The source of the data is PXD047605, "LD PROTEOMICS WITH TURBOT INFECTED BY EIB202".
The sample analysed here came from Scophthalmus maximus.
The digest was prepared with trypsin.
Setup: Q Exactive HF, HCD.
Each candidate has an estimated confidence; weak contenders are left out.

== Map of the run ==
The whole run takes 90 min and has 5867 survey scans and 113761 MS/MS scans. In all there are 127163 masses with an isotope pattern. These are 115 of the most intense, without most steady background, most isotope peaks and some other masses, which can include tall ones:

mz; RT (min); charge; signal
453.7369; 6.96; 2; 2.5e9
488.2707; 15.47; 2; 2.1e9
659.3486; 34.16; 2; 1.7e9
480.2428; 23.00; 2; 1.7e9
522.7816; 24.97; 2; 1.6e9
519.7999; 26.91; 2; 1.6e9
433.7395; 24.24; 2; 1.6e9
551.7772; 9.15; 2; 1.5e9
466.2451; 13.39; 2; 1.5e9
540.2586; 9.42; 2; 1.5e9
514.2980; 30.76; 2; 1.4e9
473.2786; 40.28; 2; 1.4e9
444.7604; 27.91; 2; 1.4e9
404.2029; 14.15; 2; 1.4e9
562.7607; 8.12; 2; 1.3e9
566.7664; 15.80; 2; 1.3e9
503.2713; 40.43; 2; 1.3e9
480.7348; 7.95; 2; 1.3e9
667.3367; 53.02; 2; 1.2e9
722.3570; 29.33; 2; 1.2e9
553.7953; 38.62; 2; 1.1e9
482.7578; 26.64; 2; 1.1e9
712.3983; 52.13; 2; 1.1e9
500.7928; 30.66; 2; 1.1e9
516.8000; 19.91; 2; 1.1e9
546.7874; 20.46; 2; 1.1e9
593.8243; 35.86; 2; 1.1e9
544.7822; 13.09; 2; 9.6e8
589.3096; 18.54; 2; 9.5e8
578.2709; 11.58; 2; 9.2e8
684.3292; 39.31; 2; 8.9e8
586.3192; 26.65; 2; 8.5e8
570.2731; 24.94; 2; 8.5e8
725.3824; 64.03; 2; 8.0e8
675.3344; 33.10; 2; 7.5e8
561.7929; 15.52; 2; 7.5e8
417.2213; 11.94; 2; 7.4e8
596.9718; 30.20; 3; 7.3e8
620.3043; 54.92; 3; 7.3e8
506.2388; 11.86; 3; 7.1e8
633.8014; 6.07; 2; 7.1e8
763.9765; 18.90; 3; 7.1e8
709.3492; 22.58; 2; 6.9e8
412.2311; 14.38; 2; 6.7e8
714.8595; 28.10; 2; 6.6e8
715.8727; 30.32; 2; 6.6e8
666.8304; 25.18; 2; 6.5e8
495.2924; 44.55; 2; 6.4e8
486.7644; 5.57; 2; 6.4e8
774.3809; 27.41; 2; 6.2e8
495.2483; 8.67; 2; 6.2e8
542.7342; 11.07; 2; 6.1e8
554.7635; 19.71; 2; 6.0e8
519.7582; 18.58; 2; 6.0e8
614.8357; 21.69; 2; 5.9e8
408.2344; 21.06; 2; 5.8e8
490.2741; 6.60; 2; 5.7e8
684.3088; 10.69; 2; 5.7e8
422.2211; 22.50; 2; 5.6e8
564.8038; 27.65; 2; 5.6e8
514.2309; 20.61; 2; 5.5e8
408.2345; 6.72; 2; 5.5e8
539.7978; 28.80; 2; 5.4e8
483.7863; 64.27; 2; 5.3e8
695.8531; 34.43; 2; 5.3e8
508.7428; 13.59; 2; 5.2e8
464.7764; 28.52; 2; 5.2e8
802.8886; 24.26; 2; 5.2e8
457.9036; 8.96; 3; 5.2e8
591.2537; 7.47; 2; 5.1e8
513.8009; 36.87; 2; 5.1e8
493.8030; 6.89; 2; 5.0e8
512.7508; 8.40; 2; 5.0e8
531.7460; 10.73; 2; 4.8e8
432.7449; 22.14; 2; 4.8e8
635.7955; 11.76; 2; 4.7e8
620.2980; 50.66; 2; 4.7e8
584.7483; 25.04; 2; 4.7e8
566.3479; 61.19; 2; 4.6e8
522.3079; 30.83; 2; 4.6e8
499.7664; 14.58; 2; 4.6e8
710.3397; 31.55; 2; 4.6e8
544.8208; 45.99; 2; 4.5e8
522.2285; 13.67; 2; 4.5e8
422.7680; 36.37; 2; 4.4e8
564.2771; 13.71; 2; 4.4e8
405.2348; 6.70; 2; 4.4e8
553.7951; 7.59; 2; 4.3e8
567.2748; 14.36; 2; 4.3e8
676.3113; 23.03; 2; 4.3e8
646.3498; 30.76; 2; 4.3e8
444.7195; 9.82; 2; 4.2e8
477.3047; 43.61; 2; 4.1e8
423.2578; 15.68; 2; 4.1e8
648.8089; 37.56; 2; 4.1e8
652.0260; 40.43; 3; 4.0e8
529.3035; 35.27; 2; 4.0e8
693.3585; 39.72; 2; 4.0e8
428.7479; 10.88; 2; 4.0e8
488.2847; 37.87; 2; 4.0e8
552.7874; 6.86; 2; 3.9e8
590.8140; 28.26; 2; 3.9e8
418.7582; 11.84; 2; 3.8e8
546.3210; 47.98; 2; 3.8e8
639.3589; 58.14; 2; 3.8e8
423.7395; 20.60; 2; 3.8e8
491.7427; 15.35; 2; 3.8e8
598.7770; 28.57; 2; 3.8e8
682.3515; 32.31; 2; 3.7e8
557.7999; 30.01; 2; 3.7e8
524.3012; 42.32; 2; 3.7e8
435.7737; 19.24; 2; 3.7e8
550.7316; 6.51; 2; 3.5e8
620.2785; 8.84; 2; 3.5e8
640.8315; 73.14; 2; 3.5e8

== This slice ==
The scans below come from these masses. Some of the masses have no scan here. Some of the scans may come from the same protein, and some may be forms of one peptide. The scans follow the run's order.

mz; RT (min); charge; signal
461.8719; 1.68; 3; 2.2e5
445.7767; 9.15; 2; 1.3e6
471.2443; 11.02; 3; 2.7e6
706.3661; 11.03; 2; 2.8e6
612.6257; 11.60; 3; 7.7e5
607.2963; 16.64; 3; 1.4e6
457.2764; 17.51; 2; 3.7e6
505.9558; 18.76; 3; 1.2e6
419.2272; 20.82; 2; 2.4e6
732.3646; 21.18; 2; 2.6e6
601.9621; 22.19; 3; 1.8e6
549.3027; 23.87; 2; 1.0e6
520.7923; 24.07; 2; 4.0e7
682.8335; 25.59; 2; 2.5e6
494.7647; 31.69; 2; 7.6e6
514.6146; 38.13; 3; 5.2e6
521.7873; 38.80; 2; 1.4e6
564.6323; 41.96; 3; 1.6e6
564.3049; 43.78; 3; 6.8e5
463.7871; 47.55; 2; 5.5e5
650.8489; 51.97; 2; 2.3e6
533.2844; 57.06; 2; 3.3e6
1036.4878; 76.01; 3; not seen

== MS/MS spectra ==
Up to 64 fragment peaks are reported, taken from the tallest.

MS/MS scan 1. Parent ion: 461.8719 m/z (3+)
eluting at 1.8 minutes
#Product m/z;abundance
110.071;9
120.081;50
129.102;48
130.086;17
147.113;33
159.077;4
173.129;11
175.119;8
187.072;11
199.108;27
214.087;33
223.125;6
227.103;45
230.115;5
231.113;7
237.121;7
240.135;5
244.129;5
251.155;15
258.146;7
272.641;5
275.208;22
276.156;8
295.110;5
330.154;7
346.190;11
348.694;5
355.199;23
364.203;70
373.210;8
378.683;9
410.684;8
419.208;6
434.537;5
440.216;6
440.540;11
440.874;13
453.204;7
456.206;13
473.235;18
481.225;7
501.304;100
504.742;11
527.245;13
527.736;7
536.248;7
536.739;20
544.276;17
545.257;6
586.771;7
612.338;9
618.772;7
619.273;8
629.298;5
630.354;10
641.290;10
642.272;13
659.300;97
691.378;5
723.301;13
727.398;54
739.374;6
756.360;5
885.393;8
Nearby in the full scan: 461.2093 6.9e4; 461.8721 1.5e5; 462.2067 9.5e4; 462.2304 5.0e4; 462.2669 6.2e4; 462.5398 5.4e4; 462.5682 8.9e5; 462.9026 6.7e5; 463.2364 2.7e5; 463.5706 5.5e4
Peak labels: {"y1": 147.113, "y2": 275.208, "y8²⁺": 481.225, "y9²⁺": 545.257, "y10²⁺": 618.772, "b2": 295.110, "y1-H2O": 129.102, "y1-NH3": 130.086, "y6-CH4SO": 739.374, "y9-H2O²⁺": 536.248, "y9-NH3²⁺": 536.739, "y10-CH4SO²⁺": 586.771, "b2-CH4SO": 231.113, "prec-CH4SO³⁺": 440.540, "Imm-H": 110.071, "Imm-F": 120.081, "prec-CH4SO³⁺ 13C": 440.874, "y10²⁺ 13C": 619.273}
Possible sequences:
  FM(ox)QASEDHM(ox)KK: 99%
Further peaks fit a co-eluting peptide: KDTQADPEPEKK (3+, m/z 462.57): b2 244.129, b4 473.235, y4 501.304, b5 544.276, b6 659.300, y6 727.398, b8 885.393

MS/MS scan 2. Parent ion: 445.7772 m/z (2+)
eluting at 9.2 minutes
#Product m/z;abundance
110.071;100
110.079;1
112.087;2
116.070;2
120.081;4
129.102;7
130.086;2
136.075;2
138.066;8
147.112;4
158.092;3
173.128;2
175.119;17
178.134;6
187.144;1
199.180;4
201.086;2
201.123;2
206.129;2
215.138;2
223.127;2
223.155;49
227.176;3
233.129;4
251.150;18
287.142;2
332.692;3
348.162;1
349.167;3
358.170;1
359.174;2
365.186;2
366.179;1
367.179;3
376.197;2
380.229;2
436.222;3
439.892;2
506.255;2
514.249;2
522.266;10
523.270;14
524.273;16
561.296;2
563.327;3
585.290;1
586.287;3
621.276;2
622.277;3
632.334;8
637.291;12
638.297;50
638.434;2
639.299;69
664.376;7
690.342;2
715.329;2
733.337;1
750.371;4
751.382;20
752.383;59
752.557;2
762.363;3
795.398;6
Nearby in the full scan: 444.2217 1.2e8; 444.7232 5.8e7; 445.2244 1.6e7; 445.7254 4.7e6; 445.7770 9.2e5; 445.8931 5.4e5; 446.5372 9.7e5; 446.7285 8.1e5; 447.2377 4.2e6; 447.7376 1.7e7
Peak labels: no ion series assigned
Possible sequences: no confident match

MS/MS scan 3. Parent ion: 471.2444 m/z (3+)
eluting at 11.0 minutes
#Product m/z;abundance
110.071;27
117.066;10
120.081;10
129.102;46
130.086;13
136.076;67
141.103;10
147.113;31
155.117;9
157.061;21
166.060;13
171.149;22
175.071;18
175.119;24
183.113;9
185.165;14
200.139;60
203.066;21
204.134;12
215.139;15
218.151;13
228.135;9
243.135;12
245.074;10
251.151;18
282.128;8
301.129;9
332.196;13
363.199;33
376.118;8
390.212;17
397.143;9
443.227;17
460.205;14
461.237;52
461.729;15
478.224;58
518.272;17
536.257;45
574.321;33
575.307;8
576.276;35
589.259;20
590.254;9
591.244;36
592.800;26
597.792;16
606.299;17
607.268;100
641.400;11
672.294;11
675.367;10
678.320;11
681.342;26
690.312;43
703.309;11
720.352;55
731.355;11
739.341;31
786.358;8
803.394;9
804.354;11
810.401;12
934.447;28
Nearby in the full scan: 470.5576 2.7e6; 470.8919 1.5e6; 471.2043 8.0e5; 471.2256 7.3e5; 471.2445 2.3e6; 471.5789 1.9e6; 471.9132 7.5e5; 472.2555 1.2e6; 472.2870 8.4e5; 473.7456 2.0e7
Peak labels: {"y1": 147.113, "y2": 218.151, "y3": 332.196, "y4": 461.237, "y5": 574.321, "y6": 675.367, "y9": 934.447, "y10²⁺": 536.257, "y11²⁺": 592.800, "b2": 228.135, "b11²⁺": 597.792, "y1-H2O": 129.102, "y1-NH3": 130.086, "y4-H2O": 443.227, "b5-NH3": 518.272, "a2": 200.139, "Imm-H": 110.071}
Possible sequences:
  NIIHGSDTLENAK: 99%

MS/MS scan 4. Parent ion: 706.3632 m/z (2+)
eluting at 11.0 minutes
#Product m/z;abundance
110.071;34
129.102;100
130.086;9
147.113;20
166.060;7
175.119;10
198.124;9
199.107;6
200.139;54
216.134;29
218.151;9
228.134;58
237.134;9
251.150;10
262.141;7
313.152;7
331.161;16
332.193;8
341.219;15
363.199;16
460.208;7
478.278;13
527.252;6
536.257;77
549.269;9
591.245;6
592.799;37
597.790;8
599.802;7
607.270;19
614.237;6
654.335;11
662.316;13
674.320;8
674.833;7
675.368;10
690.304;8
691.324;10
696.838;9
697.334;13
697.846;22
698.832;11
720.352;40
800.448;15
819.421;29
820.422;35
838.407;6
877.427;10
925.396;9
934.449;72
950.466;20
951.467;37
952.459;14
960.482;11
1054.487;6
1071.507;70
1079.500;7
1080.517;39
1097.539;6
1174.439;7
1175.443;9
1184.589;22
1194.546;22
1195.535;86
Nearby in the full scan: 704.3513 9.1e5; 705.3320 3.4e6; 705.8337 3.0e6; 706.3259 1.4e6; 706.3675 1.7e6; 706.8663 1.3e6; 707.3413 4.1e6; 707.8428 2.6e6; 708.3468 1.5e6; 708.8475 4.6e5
The same neutral mass as scan 3, at another charge and at about the same time. The peaks in common include scan 3's b11²⁺, y1, y2, y3, y6, y9, y10²⁺ and y11²⁺.
Peak labels: {"y1": 147.113, "y2": 218.151, "y3": 332.193, "y6": 675.368, "y8": 877.427, "y9": 934.449, "y10": 1071.507, "y10²⁺": 536.257, "y11": 1184.589, "y11²⁺": 592.799, "b2": 228.134, "b3": 341.219, "b4": 478.278, "b8": 838.407, "b11²⁺": 597.790, "y1-H2O": 129.102, "y1-NH3": 130.086, "y10-NH3": 1054.487, "y10-H2O²⁺": 527.252, "a2": 200.139, "prec-NH3²⁺": 697.846, "int(IH)": 251.150, "Imm-H": 110.071}
Possible sequences:
  NIIHGSDTLENAK: 99%
Further peaks fit a co-eluting peptide: SKDEMVLEDSTR (2+, m/z 705.33): y1 175.119, b2 216.134, b3 331.161, y3 363.199, b5 591.245, y5 607.270, y6 720.352, y7 819.421, y8 950.466, y9 1079.500

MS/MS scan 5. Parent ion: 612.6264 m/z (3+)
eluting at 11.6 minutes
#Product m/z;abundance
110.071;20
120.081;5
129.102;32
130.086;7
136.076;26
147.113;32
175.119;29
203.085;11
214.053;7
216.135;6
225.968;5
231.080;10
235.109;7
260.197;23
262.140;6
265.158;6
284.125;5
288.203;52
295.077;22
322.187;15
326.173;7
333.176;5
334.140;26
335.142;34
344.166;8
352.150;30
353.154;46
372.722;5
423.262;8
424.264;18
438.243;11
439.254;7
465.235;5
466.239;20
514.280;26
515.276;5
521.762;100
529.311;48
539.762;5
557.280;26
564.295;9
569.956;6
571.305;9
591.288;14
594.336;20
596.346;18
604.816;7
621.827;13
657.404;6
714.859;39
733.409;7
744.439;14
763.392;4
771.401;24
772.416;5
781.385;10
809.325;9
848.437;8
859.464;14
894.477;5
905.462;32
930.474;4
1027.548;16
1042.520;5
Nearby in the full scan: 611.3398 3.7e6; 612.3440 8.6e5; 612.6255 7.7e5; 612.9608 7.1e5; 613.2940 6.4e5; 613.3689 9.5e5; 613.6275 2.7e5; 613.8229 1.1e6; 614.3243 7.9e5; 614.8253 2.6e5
Peak labels: {"y1": 175.119, "y2": 288.203, "y5": 529.311, "y5²⁺": 265.158, "y6": 657.404, "y7": 744.439, "y7²⁺": 372.722, "y8": 859.464, "y10": 1027.548, "y10²⁺": 514.280, "y11²⁺": 571.305, "y12²⁺": 621.827, "y14²⁺": 714.859, "y15²⁺": 771.401, "b2": 295.077, "b7": 809.325, "b2-CH4SO": 231.080, "b3-CH4SO": 344.166, "int(PAD)": 284.125}
Possible sequences:
  M(ox)M(ox)LGETNPADSKPGSIR: 99%

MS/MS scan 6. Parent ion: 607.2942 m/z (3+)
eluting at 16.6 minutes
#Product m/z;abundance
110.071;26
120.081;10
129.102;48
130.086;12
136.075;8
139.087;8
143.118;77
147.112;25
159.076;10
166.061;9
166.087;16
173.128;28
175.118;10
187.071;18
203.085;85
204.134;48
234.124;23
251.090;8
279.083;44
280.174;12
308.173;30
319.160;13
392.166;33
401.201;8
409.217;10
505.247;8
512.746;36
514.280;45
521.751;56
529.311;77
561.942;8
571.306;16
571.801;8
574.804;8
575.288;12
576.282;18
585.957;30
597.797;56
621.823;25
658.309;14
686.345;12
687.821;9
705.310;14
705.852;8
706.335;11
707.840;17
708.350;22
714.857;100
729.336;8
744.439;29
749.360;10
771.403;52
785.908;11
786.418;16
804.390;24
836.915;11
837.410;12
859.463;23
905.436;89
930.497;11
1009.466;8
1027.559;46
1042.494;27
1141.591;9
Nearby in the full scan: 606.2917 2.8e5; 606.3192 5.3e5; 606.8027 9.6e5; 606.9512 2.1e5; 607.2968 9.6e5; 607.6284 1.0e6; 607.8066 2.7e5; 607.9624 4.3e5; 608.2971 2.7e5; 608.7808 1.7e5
Against scan 5, the neutral mass is about 16.00 Da lighter. Shared peaks include that scan's y7, y8, y10, y10²⁺, y11²⁺, y12²⁺, y14²⁺ and y15²⁺. Shifted by that mass: scan 5's b2 to 279.083.
Peak labels: {"y1": 175.118, "y5": 529.311, "y7": 744.439, "y8": 859.463, "y9": 930.497, "y10": 1027.559, "y10²⁺": 514.280, "y11": 1141.591, "y11²⁺": 571.306, "y12²⁺": 621.823, "y13²⁺": 686.345, "y14²⁺": 714.857, "y15²⁺": 771.403, "y16²⁺": 836.915, "b2": 279.083, "b3": 392.166, "y14-H2O²⁺": 705.852, "y14-NH3²⁺": 706.335, "a2": 251.090, "prec-CH4SO³⁺": 585.957, "int(LGET)": 401.201, "y16²⁺ 13C": 837.410}
Possible sequences:
  M(ox)MLGETNPADSKPGSIR: 65%
  MM(ox)LGETNPADSKPGSIR: 35%

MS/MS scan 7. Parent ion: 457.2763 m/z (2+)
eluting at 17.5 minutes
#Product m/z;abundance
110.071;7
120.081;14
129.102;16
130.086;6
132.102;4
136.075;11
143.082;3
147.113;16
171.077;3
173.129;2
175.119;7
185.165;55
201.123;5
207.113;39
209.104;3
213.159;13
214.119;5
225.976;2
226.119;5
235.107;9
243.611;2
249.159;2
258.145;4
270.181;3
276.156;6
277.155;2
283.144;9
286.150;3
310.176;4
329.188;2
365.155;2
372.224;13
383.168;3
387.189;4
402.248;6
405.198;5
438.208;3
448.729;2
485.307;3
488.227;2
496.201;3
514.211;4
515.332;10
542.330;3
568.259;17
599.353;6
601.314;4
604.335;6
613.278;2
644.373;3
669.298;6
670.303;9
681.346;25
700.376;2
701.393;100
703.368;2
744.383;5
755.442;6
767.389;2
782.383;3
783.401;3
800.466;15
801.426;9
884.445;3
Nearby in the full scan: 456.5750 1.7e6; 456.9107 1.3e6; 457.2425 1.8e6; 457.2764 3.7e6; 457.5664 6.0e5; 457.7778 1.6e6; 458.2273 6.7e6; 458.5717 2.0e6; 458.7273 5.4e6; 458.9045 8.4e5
Peak labels: {"y1": 175.119, "y3": 402.248, "y4": 515.332, "y5": 644.373, "y6": 701.393, "y7": 800.466, "b2": 213.159, "b3": 270.181, "y2-NH3": 286.150, "a2": 185.165}
Possible sequences:
  LVGEIVQR: 99%

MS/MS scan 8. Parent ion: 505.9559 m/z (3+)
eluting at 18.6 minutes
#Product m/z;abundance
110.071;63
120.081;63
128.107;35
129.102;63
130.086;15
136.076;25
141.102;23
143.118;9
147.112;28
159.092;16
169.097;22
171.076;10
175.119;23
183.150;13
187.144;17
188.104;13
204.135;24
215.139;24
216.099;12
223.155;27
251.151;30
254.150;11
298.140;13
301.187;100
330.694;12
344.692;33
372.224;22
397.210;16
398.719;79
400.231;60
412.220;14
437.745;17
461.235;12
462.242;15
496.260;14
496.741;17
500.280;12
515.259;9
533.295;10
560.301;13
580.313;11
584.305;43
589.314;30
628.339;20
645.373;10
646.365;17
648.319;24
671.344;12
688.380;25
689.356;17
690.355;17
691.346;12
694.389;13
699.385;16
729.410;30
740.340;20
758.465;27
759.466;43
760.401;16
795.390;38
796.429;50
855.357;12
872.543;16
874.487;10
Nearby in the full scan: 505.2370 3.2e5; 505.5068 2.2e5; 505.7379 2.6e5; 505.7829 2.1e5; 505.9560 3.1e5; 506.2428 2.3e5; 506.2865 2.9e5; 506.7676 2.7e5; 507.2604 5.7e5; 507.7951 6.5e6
Peak labels: {"y1": 204.135, "y2": 301.187, "y6": 729.410, "y10²⁺": 589.314, "y12²⁺": 694.389, "b6": 688.380, "b6²⁺": 344.692, "b8": 874.487, "b8²⁺": 437.745, "y3-H2O": 412.220, "y10-H2O²⁺": 580.313, "b6-NH3": 671.344, "prec-NH3³⁺": 500.280, "Imm-H": 110.071}
Possible sequences:
  KPLPDHVSIVEPK(cam): 40%
  KPLPDHVSIVE(cam)PK: 5%
  anything else: 55%

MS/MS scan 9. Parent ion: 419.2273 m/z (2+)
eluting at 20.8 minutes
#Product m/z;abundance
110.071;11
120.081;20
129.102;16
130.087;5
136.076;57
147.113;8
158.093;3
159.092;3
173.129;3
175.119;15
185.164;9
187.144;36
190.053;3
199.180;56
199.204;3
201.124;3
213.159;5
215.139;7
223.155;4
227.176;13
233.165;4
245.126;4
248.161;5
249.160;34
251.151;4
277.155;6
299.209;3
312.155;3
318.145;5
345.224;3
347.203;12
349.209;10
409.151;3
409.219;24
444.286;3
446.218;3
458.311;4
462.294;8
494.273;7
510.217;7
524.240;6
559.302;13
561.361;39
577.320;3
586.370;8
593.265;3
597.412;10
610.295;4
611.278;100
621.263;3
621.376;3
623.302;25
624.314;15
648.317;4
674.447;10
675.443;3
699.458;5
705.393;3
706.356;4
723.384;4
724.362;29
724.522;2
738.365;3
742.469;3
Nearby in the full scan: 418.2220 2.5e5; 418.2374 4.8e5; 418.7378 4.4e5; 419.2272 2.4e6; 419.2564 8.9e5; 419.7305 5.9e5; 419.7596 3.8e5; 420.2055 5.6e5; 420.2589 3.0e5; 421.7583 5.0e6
Peak labels: {"y1": 175.119, "y3": 409.219, "y5": 611.278, "y6": 724.362, "b2": 227.176, "y1-NH3": 158.093, "y2-NH3": 245.126, "y5-H2O": 593.265, "y6-H2O": 706.356, "a2": 199.180, "Imm-F": 120.081}
Possible sequences:
  LLSDFSR: 99%
Further peaks fit a co-eluting peptide: YIVLTTK (2+, m/z 419.26): y1 147.113, y2 248.161, b2 277.155, y3 349.209, y4 462.294, y5 561.361, y6 674.447

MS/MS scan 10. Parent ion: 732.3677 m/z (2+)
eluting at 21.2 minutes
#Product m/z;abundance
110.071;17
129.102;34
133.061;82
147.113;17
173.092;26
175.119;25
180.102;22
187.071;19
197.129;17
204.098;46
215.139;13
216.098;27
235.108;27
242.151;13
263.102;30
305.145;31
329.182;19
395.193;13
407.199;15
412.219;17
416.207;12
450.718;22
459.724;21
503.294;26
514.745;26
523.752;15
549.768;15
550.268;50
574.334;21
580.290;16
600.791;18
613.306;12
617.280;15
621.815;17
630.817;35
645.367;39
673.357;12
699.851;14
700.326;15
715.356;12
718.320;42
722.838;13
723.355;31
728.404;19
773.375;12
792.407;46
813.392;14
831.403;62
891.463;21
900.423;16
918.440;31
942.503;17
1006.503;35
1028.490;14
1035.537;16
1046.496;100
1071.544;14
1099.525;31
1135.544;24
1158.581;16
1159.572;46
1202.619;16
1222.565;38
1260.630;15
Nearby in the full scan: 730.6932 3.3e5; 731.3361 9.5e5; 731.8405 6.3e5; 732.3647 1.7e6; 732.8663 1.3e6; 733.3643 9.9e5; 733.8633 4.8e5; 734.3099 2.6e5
Peak labels: {"y1": 175.119, "y4": 503.294, "y5": 574.334, "y6": 645.367, "y7": 792.407, "y8": 891.463, "y9": 1006.503, "y10": 1135.544, "y11": 1222.565, "b3": 242.151, "b4": 329.182, "y7-CH4SO": 728.404, "y9-CH4SO": 942.503, "y10-CH4SO": 1071.544, "y11-CH4SO": 1158.581, "prec-H2O²⁺": 723.355}
Possible sequences:
  AGISEDVM(ox)AATVQR: 90%

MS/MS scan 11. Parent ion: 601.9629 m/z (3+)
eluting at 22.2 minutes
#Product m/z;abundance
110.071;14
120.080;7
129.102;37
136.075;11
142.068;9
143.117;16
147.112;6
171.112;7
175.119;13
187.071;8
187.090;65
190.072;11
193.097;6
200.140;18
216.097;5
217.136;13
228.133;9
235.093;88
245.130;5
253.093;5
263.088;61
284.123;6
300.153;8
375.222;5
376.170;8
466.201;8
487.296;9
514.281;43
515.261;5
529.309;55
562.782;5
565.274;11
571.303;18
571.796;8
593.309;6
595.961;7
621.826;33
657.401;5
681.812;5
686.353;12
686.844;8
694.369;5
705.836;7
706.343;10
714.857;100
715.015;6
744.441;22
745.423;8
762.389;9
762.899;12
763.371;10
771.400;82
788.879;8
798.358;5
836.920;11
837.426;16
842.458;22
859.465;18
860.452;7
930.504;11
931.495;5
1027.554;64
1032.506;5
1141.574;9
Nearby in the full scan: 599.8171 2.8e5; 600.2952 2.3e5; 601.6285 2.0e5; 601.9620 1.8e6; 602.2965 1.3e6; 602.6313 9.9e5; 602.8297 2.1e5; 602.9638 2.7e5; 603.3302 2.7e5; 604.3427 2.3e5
Compared with scan 5, the neutral mass is about 31.99 Da lighter. Shared peaks include scan 5's y7, y8, y10, y10²⁺, y11²⁺, y12²⁺, y14²⁺ and y15²⁺. Shifted by that mass: scan 5's b2 to 263.088.
Peak labels: {"y1": 175.119, "y5": 529.309, "y6": 657.401, "y7": 744.441, "y8": 859.465, "y9": 930.504, "y10": 1027.554, "y10²⁺": 514.281, "y11²⁺": 571.303, "y12²⁺": 621.826, "y13²⁺": 686.353, "y14²⁺": 714.857, "y15²⁺": 771.400, "y16²⁺": 836.920, "b2": 263.088, "b3": 376.170, "y14-NH3²⁺": 706.343, "y15-H2O²⁺": 762.389, "a2": 235.093, "prec-H2O³⁺": 595.961, "int(LG-CO)": 143.117, "int(LG)": 171.112, "int(GE)": 187.071, "int(TN)": 216.097, "int(ML-CO)": 217.136, "int(ML)": 245.130, "int(PAD)": 284.123, "y16²⁺ 13C": 837.426}
Possible sequences:
  MMLGETNPADSKPGSIR: 99%

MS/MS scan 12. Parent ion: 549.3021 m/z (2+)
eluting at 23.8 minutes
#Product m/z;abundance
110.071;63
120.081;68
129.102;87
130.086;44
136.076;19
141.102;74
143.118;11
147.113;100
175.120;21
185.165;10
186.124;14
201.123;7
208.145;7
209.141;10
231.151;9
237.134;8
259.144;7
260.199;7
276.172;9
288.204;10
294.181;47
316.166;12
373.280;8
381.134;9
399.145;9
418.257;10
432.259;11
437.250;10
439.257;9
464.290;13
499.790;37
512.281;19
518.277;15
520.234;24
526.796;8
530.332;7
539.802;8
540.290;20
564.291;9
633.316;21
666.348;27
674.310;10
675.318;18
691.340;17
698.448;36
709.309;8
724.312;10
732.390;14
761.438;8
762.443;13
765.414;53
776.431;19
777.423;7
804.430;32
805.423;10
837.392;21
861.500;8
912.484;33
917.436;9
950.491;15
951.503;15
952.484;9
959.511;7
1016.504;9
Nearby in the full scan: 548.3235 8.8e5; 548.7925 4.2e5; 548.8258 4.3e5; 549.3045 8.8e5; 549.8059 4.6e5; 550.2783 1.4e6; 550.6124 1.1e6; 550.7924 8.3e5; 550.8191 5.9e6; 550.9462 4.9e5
Peak labels: {"y1": 147.113, "y2": 294.181, "y4": 464.290, "y6": 666.348, "y7": 765.414, "y8": 912.484, "b1": 186.124, "b3": 432.259, "b6": 691.340, "b7": 804.430, "b8": 951.503, "y1-H2O": 129.102, "y1-NH3": 130.086, "y2-H2O": 276.172, "b2-NH3": 316.166, "b6-NH3": 674.310, "a7": 776.431, "Imm-F": 120.081}
Possible sequences:
  (cam)-KFVSDGIFK: 65%
  K(cam)FVSDGIFK: 25%

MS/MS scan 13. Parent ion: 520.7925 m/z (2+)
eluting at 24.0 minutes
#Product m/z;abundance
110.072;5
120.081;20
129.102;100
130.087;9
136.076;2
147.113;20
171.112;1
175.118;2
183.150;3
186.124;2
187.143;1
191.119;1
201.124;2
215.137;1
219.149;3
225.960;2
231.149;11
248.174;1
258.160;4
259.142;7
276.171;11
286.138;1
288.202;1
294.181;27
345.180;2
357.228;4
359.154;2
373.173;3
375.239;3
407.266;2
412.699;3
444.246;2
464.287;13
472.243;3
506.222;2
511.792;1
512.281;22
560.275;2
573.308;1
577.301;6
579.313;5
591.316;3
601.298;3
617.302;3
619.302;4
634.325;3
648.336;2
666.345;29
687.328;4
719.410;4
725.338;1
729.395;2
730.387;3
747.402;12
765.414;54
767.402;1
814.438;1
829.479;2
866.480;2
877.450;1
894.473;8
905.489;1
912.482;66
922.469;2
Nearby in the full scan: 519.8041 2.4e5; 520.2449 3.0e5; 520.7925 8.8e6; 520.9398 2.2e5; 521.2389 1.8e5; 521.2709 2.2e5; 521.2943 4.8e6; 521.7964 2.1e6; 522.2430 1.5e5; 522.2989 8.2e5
Peak labels: {"y1": 147.113, "y2": 294.181, "y3": 407.266, "y4": 464.287, "y5": 579.313, "y6": 666.345, "y7": 765.414, "y8": 912.482, "b2": 276.171, "b3": 375.239, "b5": 577.301, "b6": 634.325, "b7": 747.402, "b8": 894.473, "y1-H2O": 129.102, "y1-NH3": 130.087, "y6-H2O": 648.336, "b2-H2O": 258.160, "b2-NH3": 259.142, "b3-H2O": 357.228, "b5-NH3": 560.275, "b7-H2O": 729.395, "b8-NH3": 877.450, "a2": 248.174, "a7": 719.410, "a8": 866.480, "prec-H2O²⁺": 511.792, "prec-NH3²⁺": 512.281, "int(GI)": 171.112, "int(DGI)": 286.138, "int(VSDG)": 359.154, "int(SDGI)": 373.173, "Imm-F": 120.081}
Possible sequences:
  KFVSDGIFK: 99%

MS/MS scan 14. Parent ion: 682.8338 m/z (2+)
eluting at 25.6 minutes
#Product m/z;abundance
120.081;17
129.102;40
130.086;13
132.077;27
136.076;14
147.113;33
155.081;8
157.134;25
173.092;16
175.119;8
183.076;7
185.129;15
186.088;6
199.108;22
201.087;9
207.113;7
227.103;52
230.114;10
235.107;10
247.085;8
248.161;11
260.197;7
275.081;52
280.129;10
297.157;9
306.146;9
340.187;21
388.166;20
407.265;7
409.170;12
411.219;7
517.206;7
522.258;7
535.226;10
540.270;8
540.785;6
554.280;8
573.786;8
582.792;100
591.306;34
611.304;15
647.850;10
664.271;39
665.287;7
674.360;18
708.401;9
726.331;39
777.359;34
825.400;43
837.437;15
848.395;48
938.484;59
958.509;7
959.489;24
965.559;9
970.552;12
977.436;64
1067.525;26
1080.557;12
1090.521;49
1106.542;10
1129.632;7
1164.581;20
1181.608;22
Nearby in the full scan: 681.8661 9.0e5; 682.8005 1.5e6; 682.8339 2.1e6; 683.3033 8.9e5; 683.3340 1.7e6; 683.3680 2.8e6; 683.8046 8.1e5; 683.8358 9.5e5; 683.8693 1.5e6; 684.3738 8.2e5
Peak labels: {"y1": 147.113, "y2": 248.161, "y5": 611.304, "y6": 726.331, "y8": 938.484, "y9": 1067.525, "y10": 1164.581, "y10²⁺": 582.792, "b2": 201.087, "b5": 540.270, "b8": 825.400, "y1-H2O": 129.102, "y1-NH3": 130.086, "y10-H2O²⁺": 573.786, "b2-H2O": 183.076, "b3-H2O": 280.129, "b4-H2O": 409.170, "b5-H2O": 522.258, "a2": 173.092, "int(PEL)": 340.187, "int(PELVD)": 554.280, "Imm-Y": 136.076}
Possible sequences:
  EAPELVDAEYTK: 99%
Further peaks fit a co-eluting peptide: NC(cam)LEAIEEC(cam)AR (2+, m/z 682.80): y1 175.119, b2 275.081, b3 388.166, b4 517.206, y4 535.226, y5 664.271, y6 777.359, y7 848.395, y8 977.436, y9 1090.521

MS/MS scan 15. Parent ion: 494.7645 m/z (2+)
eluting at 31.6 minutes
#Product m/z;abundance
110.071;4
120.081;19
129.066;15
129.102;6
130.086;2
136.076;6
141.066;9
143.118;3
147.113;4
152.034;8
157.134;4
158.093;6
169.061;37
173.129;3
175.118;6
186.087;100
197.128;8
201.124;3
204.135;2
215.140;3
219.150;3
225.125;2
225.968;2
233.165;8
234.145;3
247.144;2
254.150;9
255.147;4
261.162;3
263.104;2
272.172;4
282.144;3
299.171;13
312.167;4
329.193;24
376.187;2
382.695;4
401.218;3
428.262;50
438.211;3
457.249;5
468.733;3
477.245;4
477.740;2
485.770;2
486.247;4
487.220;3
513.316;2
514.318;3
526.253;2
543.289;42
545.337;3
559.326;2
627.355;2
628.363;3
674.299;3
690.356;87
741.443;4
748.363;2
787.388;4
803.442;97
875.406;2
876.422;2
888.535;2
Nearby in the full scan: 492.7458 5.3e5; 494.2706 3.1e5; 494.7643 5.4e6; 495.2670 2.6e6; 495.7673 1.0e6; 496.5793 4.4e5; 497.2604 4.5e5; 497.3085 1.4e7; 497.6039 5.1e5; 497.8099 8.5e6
Peak labels: {"y1": 175.118, "y2": 272.172, "y3": 329.193, "y4": 428.262, "y5": 543.289, "y6": 690.356, "y7": 803.442, "b2": 186.087, "b3": 299.171, "y2-NH3": 255.147, "y3-NH3": 312.167, "y8-H2O²⁺": 457.249, "b2-NH3": 169.061, "b3-NH3": 282.144, "a2": 158.093, "prec-NH3²⁺": 486.247, "int(LF-CO)": 233.165, "int(VGP)": 254.150, "int(LF)": 261.162, "int(FD)": 263.104, "int(LFD)": 376.187, "Imm-F": 120.081}
Possible sequences:
  GQLFDVGPR: 99%

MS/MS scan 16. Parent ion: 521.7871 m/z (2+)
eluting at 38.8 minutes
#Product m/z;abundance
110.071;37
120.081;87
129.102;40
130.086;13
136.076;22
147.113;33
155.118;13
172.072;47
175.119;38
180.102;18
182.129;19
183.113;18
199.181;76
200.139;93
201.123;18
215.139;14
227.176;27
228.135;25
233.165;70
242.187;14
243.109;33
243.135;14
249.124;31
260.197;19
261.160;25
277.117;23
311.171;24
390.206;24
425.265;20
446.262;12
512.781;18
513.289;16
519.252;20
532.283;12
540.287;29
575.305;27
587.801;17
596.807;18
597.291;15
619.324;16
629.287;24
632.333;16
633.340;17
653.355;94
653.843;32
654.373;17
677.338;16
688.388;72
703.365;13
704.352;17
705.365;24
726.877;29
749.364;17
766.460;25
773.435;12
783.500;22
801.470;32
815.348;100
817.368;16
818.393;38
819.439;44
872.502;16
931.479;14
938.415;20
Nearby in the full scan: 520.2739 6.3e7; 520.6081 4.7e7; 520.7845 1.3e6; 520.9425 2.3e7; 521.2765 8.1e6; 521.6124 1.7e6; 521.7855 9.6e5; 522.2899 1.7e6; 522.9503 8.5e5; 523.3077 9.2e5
Peak labels: {"y1": 175.119, "y3": 425.265, "y4": 540.287, "y6": 766.460, "b2": 277.117, "b3": 390.206, "a2": 249.124, "prec-H2O²⁺": 512.781, "Imm-H": 110.071, "Imm-F": 120.081}
Possible sequences:
  EFILDHLR: 50%
  anything else: 50%

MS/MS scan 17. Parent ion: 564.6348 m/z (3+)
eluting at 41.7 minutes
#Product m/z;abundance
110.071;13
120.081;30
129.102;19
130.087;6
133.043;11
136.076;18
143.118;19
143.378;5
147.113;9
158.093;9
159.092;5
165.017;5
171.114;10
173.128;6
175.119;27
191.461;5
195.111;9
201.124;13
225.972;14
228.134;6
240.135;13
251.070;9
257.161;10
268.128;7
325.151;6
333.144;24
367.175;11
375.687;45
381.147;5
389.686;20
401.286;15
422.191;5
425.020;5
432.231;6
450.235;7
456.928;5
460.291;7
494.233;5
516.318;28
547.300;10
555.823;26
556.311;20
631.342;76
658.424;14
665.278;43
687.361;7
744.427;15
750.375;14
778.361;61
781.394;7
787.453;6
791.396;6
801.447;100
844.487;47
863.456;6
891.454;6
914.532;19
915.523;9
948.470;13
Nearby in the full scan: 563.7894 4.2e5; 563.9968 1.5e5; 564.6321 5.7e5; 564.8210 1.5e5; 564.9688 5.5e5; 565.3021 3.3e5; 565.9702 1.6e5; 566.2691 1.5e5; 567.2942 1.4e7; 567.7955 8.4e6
Peak labels: {"y1": 175.119, "y3": 401.286, "y4": 516.318, "y5": 631.342, "y6": 744.427, "y7": 801.447, "y8": 914.532, "b3": 422.191, "b5": 665.278, "b5²⁺": 333.144, "b6": 778.361, "b6²⁺": 389.686, "b7": 891.454, "b8": 948.470, "y1-NH3": 158.093, "a7": 863.456, "int(IG-CO)": 143.118, "int(IG)": 171.114, "int(NI)": 228.134, "int(HENI)": 494.233, "Imm-H": 110.071, "Imm-F": 120.081}
Possible sequences:
  FHHENIIGIN(deam)DILR: 99%

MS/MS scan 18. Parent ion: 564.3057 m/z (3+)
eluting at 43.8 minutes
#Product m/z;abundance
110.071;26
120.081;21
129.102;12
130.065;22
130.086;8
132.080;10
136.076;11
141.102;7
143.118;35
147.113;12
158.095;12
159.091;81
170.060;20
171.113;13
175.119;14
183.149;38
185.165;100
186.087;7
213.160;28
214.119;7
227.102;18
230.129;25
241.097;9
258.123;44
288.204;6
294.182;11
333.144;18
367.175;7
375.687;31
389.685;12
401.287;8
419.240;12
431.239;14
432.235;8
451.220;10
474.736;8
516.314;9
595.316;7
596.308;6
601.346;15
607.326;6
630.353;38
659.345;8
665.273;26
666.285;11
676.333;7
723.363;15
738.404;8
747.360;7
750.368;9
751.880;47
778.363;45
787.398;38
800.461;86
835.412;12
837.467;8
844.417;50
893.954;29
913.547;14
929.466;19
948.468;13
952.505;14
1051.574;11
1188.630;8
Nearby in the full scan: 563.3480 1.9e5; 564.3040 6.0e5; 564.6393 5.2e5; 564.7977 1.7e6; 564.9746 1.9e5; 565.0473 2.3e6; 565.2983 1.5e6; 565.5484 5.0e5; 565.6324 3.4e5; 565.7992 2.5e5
Against scan 17, the neutral mass is about 0.99 Da lighter. Recurring here: scan 17's b5, b5²⁺, b6, b6²⁺, b8, y1, y3 and y4. Shifted by that mass: scan 17's y5 to 630.353, y7 to 800.461, y8 to 913.547.
Peak labels: {"y1": 175.119, "y2": 288.204, "y3": 401.287, "y4": 516.314, "y5": 630.353, "y7": 800.461, "y8": 913.547, "b5": 665.273, "b5²⁺": 333.144, "b6": 778.363, "b6²⁺": 389.685, "b8": 948.468, "b8²⁺": 474.736, "y1-NH3": 158.095, "a6": 750.368, "Imm-H": 110.071, "Imm-F": 120.081}
Possible sequences:
  FHHENIIGINDILR: 99%
Further peaks fit a co-eluting peptide: VIWAVNAGGEAHVDVHGIHFK (4+, m/z 564.80): y1 147.113, b2 213.160, y2 294.182, y3 431.239, y5 601.346, y6 738.404, y7 837.467, y8 952.505, y9 1051.574, y10 1188.630

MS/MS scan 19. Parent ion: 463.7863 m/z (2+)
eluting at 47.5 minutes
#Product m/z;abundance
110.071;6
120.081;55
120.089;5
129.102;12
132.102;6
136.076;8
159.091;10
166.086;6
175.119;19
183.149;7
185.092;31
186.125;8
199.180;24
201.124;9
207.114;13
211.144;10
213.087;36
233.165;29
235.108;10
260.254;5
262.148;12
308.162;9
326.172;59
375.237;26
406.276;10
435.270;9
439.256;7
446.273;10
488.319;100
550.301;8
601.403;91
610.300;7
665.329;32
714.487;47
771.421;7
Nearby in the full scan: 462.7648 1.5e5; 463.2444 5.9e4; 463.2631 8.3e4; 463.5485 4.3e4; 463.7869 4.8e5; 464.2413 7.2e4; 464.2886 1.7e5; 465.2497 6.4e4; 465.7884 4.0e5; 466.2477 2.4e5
Peak labels: {"y1": 175.119, "y3": 375.237, "y4": 488.319, "y5": 601.403, "y6": 714.487, "y7²⁺": 406.276, "b2": 213.087, "b3": 326.172, "b4": 439.256, "b3-H2O": 308.162, "a2": 185.092, "int(PI-CO)": 183.149, "int(LS)": 201.124, "int(PI)": 211.144}
Possible sequences:
  DPILLSLR: 90%

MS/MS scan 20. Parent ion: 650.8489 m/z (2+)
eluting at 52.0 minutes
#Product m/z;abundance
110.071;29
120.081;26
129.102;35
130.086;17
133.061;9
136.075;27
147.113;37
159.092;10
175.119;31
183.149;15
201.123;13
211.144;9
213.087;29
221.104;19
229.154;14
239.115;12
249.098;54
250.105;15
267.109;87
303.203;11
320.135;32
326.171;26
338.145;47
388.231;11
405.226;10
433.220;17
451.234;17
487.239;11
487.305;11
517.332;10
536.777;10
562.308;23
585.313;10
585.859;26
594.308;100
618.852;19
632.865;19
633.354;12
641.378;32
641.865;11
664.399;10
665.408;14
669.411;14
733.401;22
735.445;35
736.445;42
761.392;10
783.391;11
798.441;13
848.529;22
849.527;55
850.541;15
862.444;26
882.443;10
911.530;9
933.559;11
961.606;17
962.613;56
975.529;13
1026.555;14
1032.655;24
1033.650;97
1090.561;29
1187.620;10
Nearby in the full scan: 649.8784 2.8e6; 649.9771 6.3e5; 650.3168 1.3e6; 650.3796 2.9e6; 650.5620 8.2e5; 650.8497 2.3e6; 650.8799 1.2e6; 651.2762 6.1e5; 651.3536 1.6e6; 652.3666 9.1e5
Peak labels: {"y1": 175.119, "y3": 388.231, "y6": 733.401, "y7": 862.444, "y8": 975.529, "y9": 1090.561, "y10": 1187.620, "y10²⁺": 594.308, "b2": 211.144, "b3": 326.171, "y8-CH4SO": 911.530, "y9-CH4SO": 1026.555, "y9-H2O²⁺": 536.777, "y10-CH4SO²⁺": 562.308, "a2": 183.149, "prec-CH4SO²⁺": 618.852}
Possible sequences:
  LPDLEM(ox)VVNVR: 99%
Further peaks fit a co-eluting peptide: EHALLAFTLGVK (2+, m/z 649.88): y1 147.113, b2 267.109, y3 303.203, b3 338.145, y5 517.332, y6 664.399, y7 735.445, y8 848.529, y9 961.606

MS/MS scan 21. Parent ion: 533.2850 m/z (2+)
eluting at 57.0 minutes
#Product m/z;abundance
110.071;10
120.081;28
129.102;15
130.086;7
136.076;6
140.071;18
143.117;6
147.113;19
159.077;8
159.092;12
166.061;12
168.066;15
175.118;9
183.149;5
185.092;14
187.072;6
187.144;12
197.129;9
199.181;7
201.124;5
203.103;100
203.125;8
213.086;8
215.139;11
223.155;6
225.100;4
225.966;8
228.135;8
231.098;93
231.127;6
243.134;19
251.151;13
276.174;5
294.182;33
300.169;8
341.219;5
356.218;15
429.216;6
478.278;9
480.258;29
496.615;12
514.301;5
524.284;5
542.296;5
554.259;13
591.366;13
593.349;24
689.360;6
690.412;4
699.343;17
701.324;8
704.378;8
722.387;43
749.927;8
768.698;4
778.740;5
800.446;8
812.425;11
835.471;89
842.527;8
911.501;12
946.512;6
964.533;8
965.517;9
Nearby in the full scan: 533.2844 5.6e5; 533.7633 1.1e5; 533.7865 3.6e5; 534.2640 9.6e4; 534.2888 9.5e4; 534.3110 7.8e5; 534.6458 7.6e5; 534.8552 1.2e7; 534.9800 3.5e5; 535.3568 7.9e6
Peak labels: {"y1": 147.113, "y2": 294.182, "y3": 480.258, "y4": 593.349, "y5": 722.387, "y6": 835.471, "b2": 231.098, "y1-H2O": 129.102, "y1-NH3": 130.086, "y5-H2O": 704.378, "y7-H2O": 946.512, "b2-H2O": 213.086, "a2": 203.103, "prec-H2O²⁺": 524.284, "int(EI-CO)": 215.139, "int(EI)": 243.134, "int(LW)": 300.169, "int(IEL)": 356.218, "int(ELW)": 429.216, "int(IELW)": 542.296, "Imm-F": 120.081, "Imm-W": 159.092}
Possible sequences:
  TEIELWFK: 99%

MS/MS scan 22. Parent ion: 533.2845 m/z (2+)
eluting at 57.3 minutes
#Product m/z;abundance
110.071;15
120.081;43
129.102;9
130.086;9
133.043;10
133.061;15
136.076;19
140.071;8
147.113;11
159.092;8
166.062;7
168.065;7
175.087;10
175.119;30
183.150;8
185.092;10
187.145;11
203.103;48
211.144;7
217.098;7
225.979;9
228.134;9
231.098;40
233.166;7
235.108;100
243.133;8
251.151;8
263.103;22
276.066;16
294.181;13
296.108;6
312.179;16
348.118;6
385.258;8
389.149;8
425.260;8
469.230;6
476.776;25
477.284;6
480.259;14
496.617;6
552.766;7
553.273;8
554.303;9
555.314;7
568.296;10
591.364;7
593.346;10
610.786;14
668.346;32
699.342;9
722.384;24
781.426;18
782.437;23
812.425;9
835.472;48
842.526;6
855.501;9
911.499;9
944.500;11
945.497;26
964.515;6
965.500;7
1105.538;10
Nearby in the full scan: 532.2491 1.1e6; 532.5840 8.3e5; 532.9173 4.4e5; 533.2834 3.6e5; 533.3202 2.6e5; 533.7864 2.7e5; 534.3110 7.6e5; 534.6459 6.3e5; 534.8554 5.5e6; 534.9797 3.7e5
Same precursor as scan 21 and at about the same time. Recurring here: scan 21's b2, y1, y2, y3, y4, y5 and y6.
Peak labels: {"y1": 147.113, "y2": 294.181, "y3": 480.259, "y4": 593.346, "y5": 722.384, "y6": 835.472, "y7": 964.515, "b2": 231.098, "y1-H2O": 129.102, "y1-NH3": 130.086, "b5-H2O": 568.296, "a2": 203.103, "Imm-F": 120.081, "Imm-W": 159.092}
Possible sequences:
  TEIELWFK: 99%
Further peaks fit a co-eluting peptide: DFIDC(cam)YLNEIHR (3+, m/z 532.25): y1 175.119, b2 263.103, y2 312.179, y3 425.260, y4 554.303, y5 668.346, y7 944.500

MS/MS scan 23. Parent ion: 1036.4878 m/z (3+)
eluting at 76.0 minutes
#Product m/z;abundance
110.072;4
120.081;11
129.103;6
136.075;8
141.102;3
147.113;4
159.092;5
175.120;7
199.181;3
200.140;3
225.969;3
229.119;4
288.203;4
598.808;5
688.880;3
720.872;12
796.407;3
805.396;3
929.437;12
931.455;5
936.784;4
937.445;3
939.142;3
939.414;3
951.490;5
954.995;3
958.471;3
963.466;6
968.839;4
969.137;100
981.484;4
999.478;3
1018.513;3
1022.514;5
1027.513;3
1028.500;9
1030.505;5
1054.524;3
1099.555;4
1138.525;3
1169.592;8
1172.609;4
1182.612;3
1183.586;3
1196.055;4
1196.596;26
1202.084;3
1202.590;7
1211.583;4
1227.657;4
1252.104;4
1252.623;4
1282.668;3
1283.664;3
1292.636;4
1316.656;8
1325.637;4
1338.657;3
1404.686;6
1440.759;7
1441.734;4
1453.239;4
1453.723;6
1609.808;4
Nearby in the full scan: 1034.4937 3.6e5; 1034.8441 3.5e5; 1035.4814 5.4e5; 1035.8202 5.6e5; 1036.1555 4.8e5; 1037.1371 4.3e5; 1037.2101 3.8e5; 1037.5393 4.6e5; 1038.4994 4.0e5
Peak labels: no ion series assigned
Possible sequences: unidentified

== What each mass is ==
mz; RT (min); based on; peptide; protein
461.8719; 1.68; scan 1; FM(ox)QASEDHM(ox)KK; Nucleoside diphosphate kinase B (A0A2U9CTP8)
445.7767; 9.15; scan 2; not assigned; -
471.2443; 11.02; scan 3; NIIHGSDTLENAK; Nucleoside diphosphate kinase B (A0A2U9CTP8)
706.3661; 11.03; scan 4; NIIHGSDTLENAK; Nucleoside diphosphate kinase B (A0A2U9CTP8)
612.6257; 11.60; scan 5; M(ox)M(ox)LGETNPADSKPGSIR; Nucleoside diphosphate kinase B (A0A2U9CTP8)
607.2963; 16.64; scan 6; M(ox)MLGETNPADSKPGSIR (site uncertain); Nucleoside diphosphate kinase B (A0A2U9CTP8)
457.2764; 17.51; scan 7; LVGEIVQR; a variant or close relative of Nucleoside diphosphate kinase B (A0A2U9CTP8)
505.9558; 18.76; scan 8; KPLPDHVSIVEPK(cam) (only a guess); rps3, if the peptide is right
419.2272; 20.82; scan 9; LLSDFSR; Glycosyl transferase CAP10 domain-containing protein (A0A6A4TSD9)
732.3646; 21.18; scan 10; AGISEDVM(ox)AATVQR; Glycosyl transferase CAP10 domain-containing protein (A0A6A4TSD9)
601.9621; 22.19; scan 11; MMLGETNPADSKPGSIR; Nucleoside diphosphate kinase B (A0A2U9CTP8)
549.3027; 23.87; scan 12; (cam)-KFVSDGIFK (site uncertain); rps3
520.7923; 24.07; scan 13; KFVSDGIFK; rps3
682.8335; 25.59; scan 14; EAPELVDAEYTK; Glycosyl transferase CAP10 domain-containing protein (A0A6A4TSD9)
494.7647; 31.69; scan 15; GQLFDVGPR; MAPK3
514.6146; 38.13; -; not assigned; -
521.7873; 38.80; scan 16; EFILDHLR (uncertain); Glycosyl transferase CAP10 domain-containing protein (A0A6A4TSD9), if the peptide is right
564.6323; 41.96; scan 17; FHHENIIGIN(deam)DILR; MAPK3
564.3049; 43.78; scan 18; FHHENIIGINDILR; MAPK3
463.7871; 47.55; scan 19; DPILLSLR; -
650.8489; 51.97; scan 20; LPDLEM(ox)VVNVR; Glycosyl transferase CAP10 domain-containing protein (A0A6A4TSD9)
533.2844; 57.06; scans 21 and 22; TEIELWFK; Nucleoside diphosphate kinase B (A0A2U9CTP8)
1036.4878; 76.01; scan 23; not assigned; -

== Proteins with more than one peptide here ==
- Scans 1, 3, 4, 5, 6, 7, 11, 21 and 22: 5 peptides of Nucleoside diphosphate kinase B (SMAX5B_020052, A0A2U9CTP8) or of its close relatives.
- Scans 9, 10, 14 and 20: 4 peptides of Glycosyl transferase CAP10 domain-containing protein (F2P81_002683, A0A6A4TSD9). These scans cover residues 67-80, 119-129, 224-235 and 359-365 of its 409 residues. Scan 16 may belong here too.
- Scans 15, 17 and 18: 2 peptides of Mitogen-activated protein kinase (MAPK3, A0A2U9CQ58). These scans cover residues 47-55 and 109-122 of its 392 residues.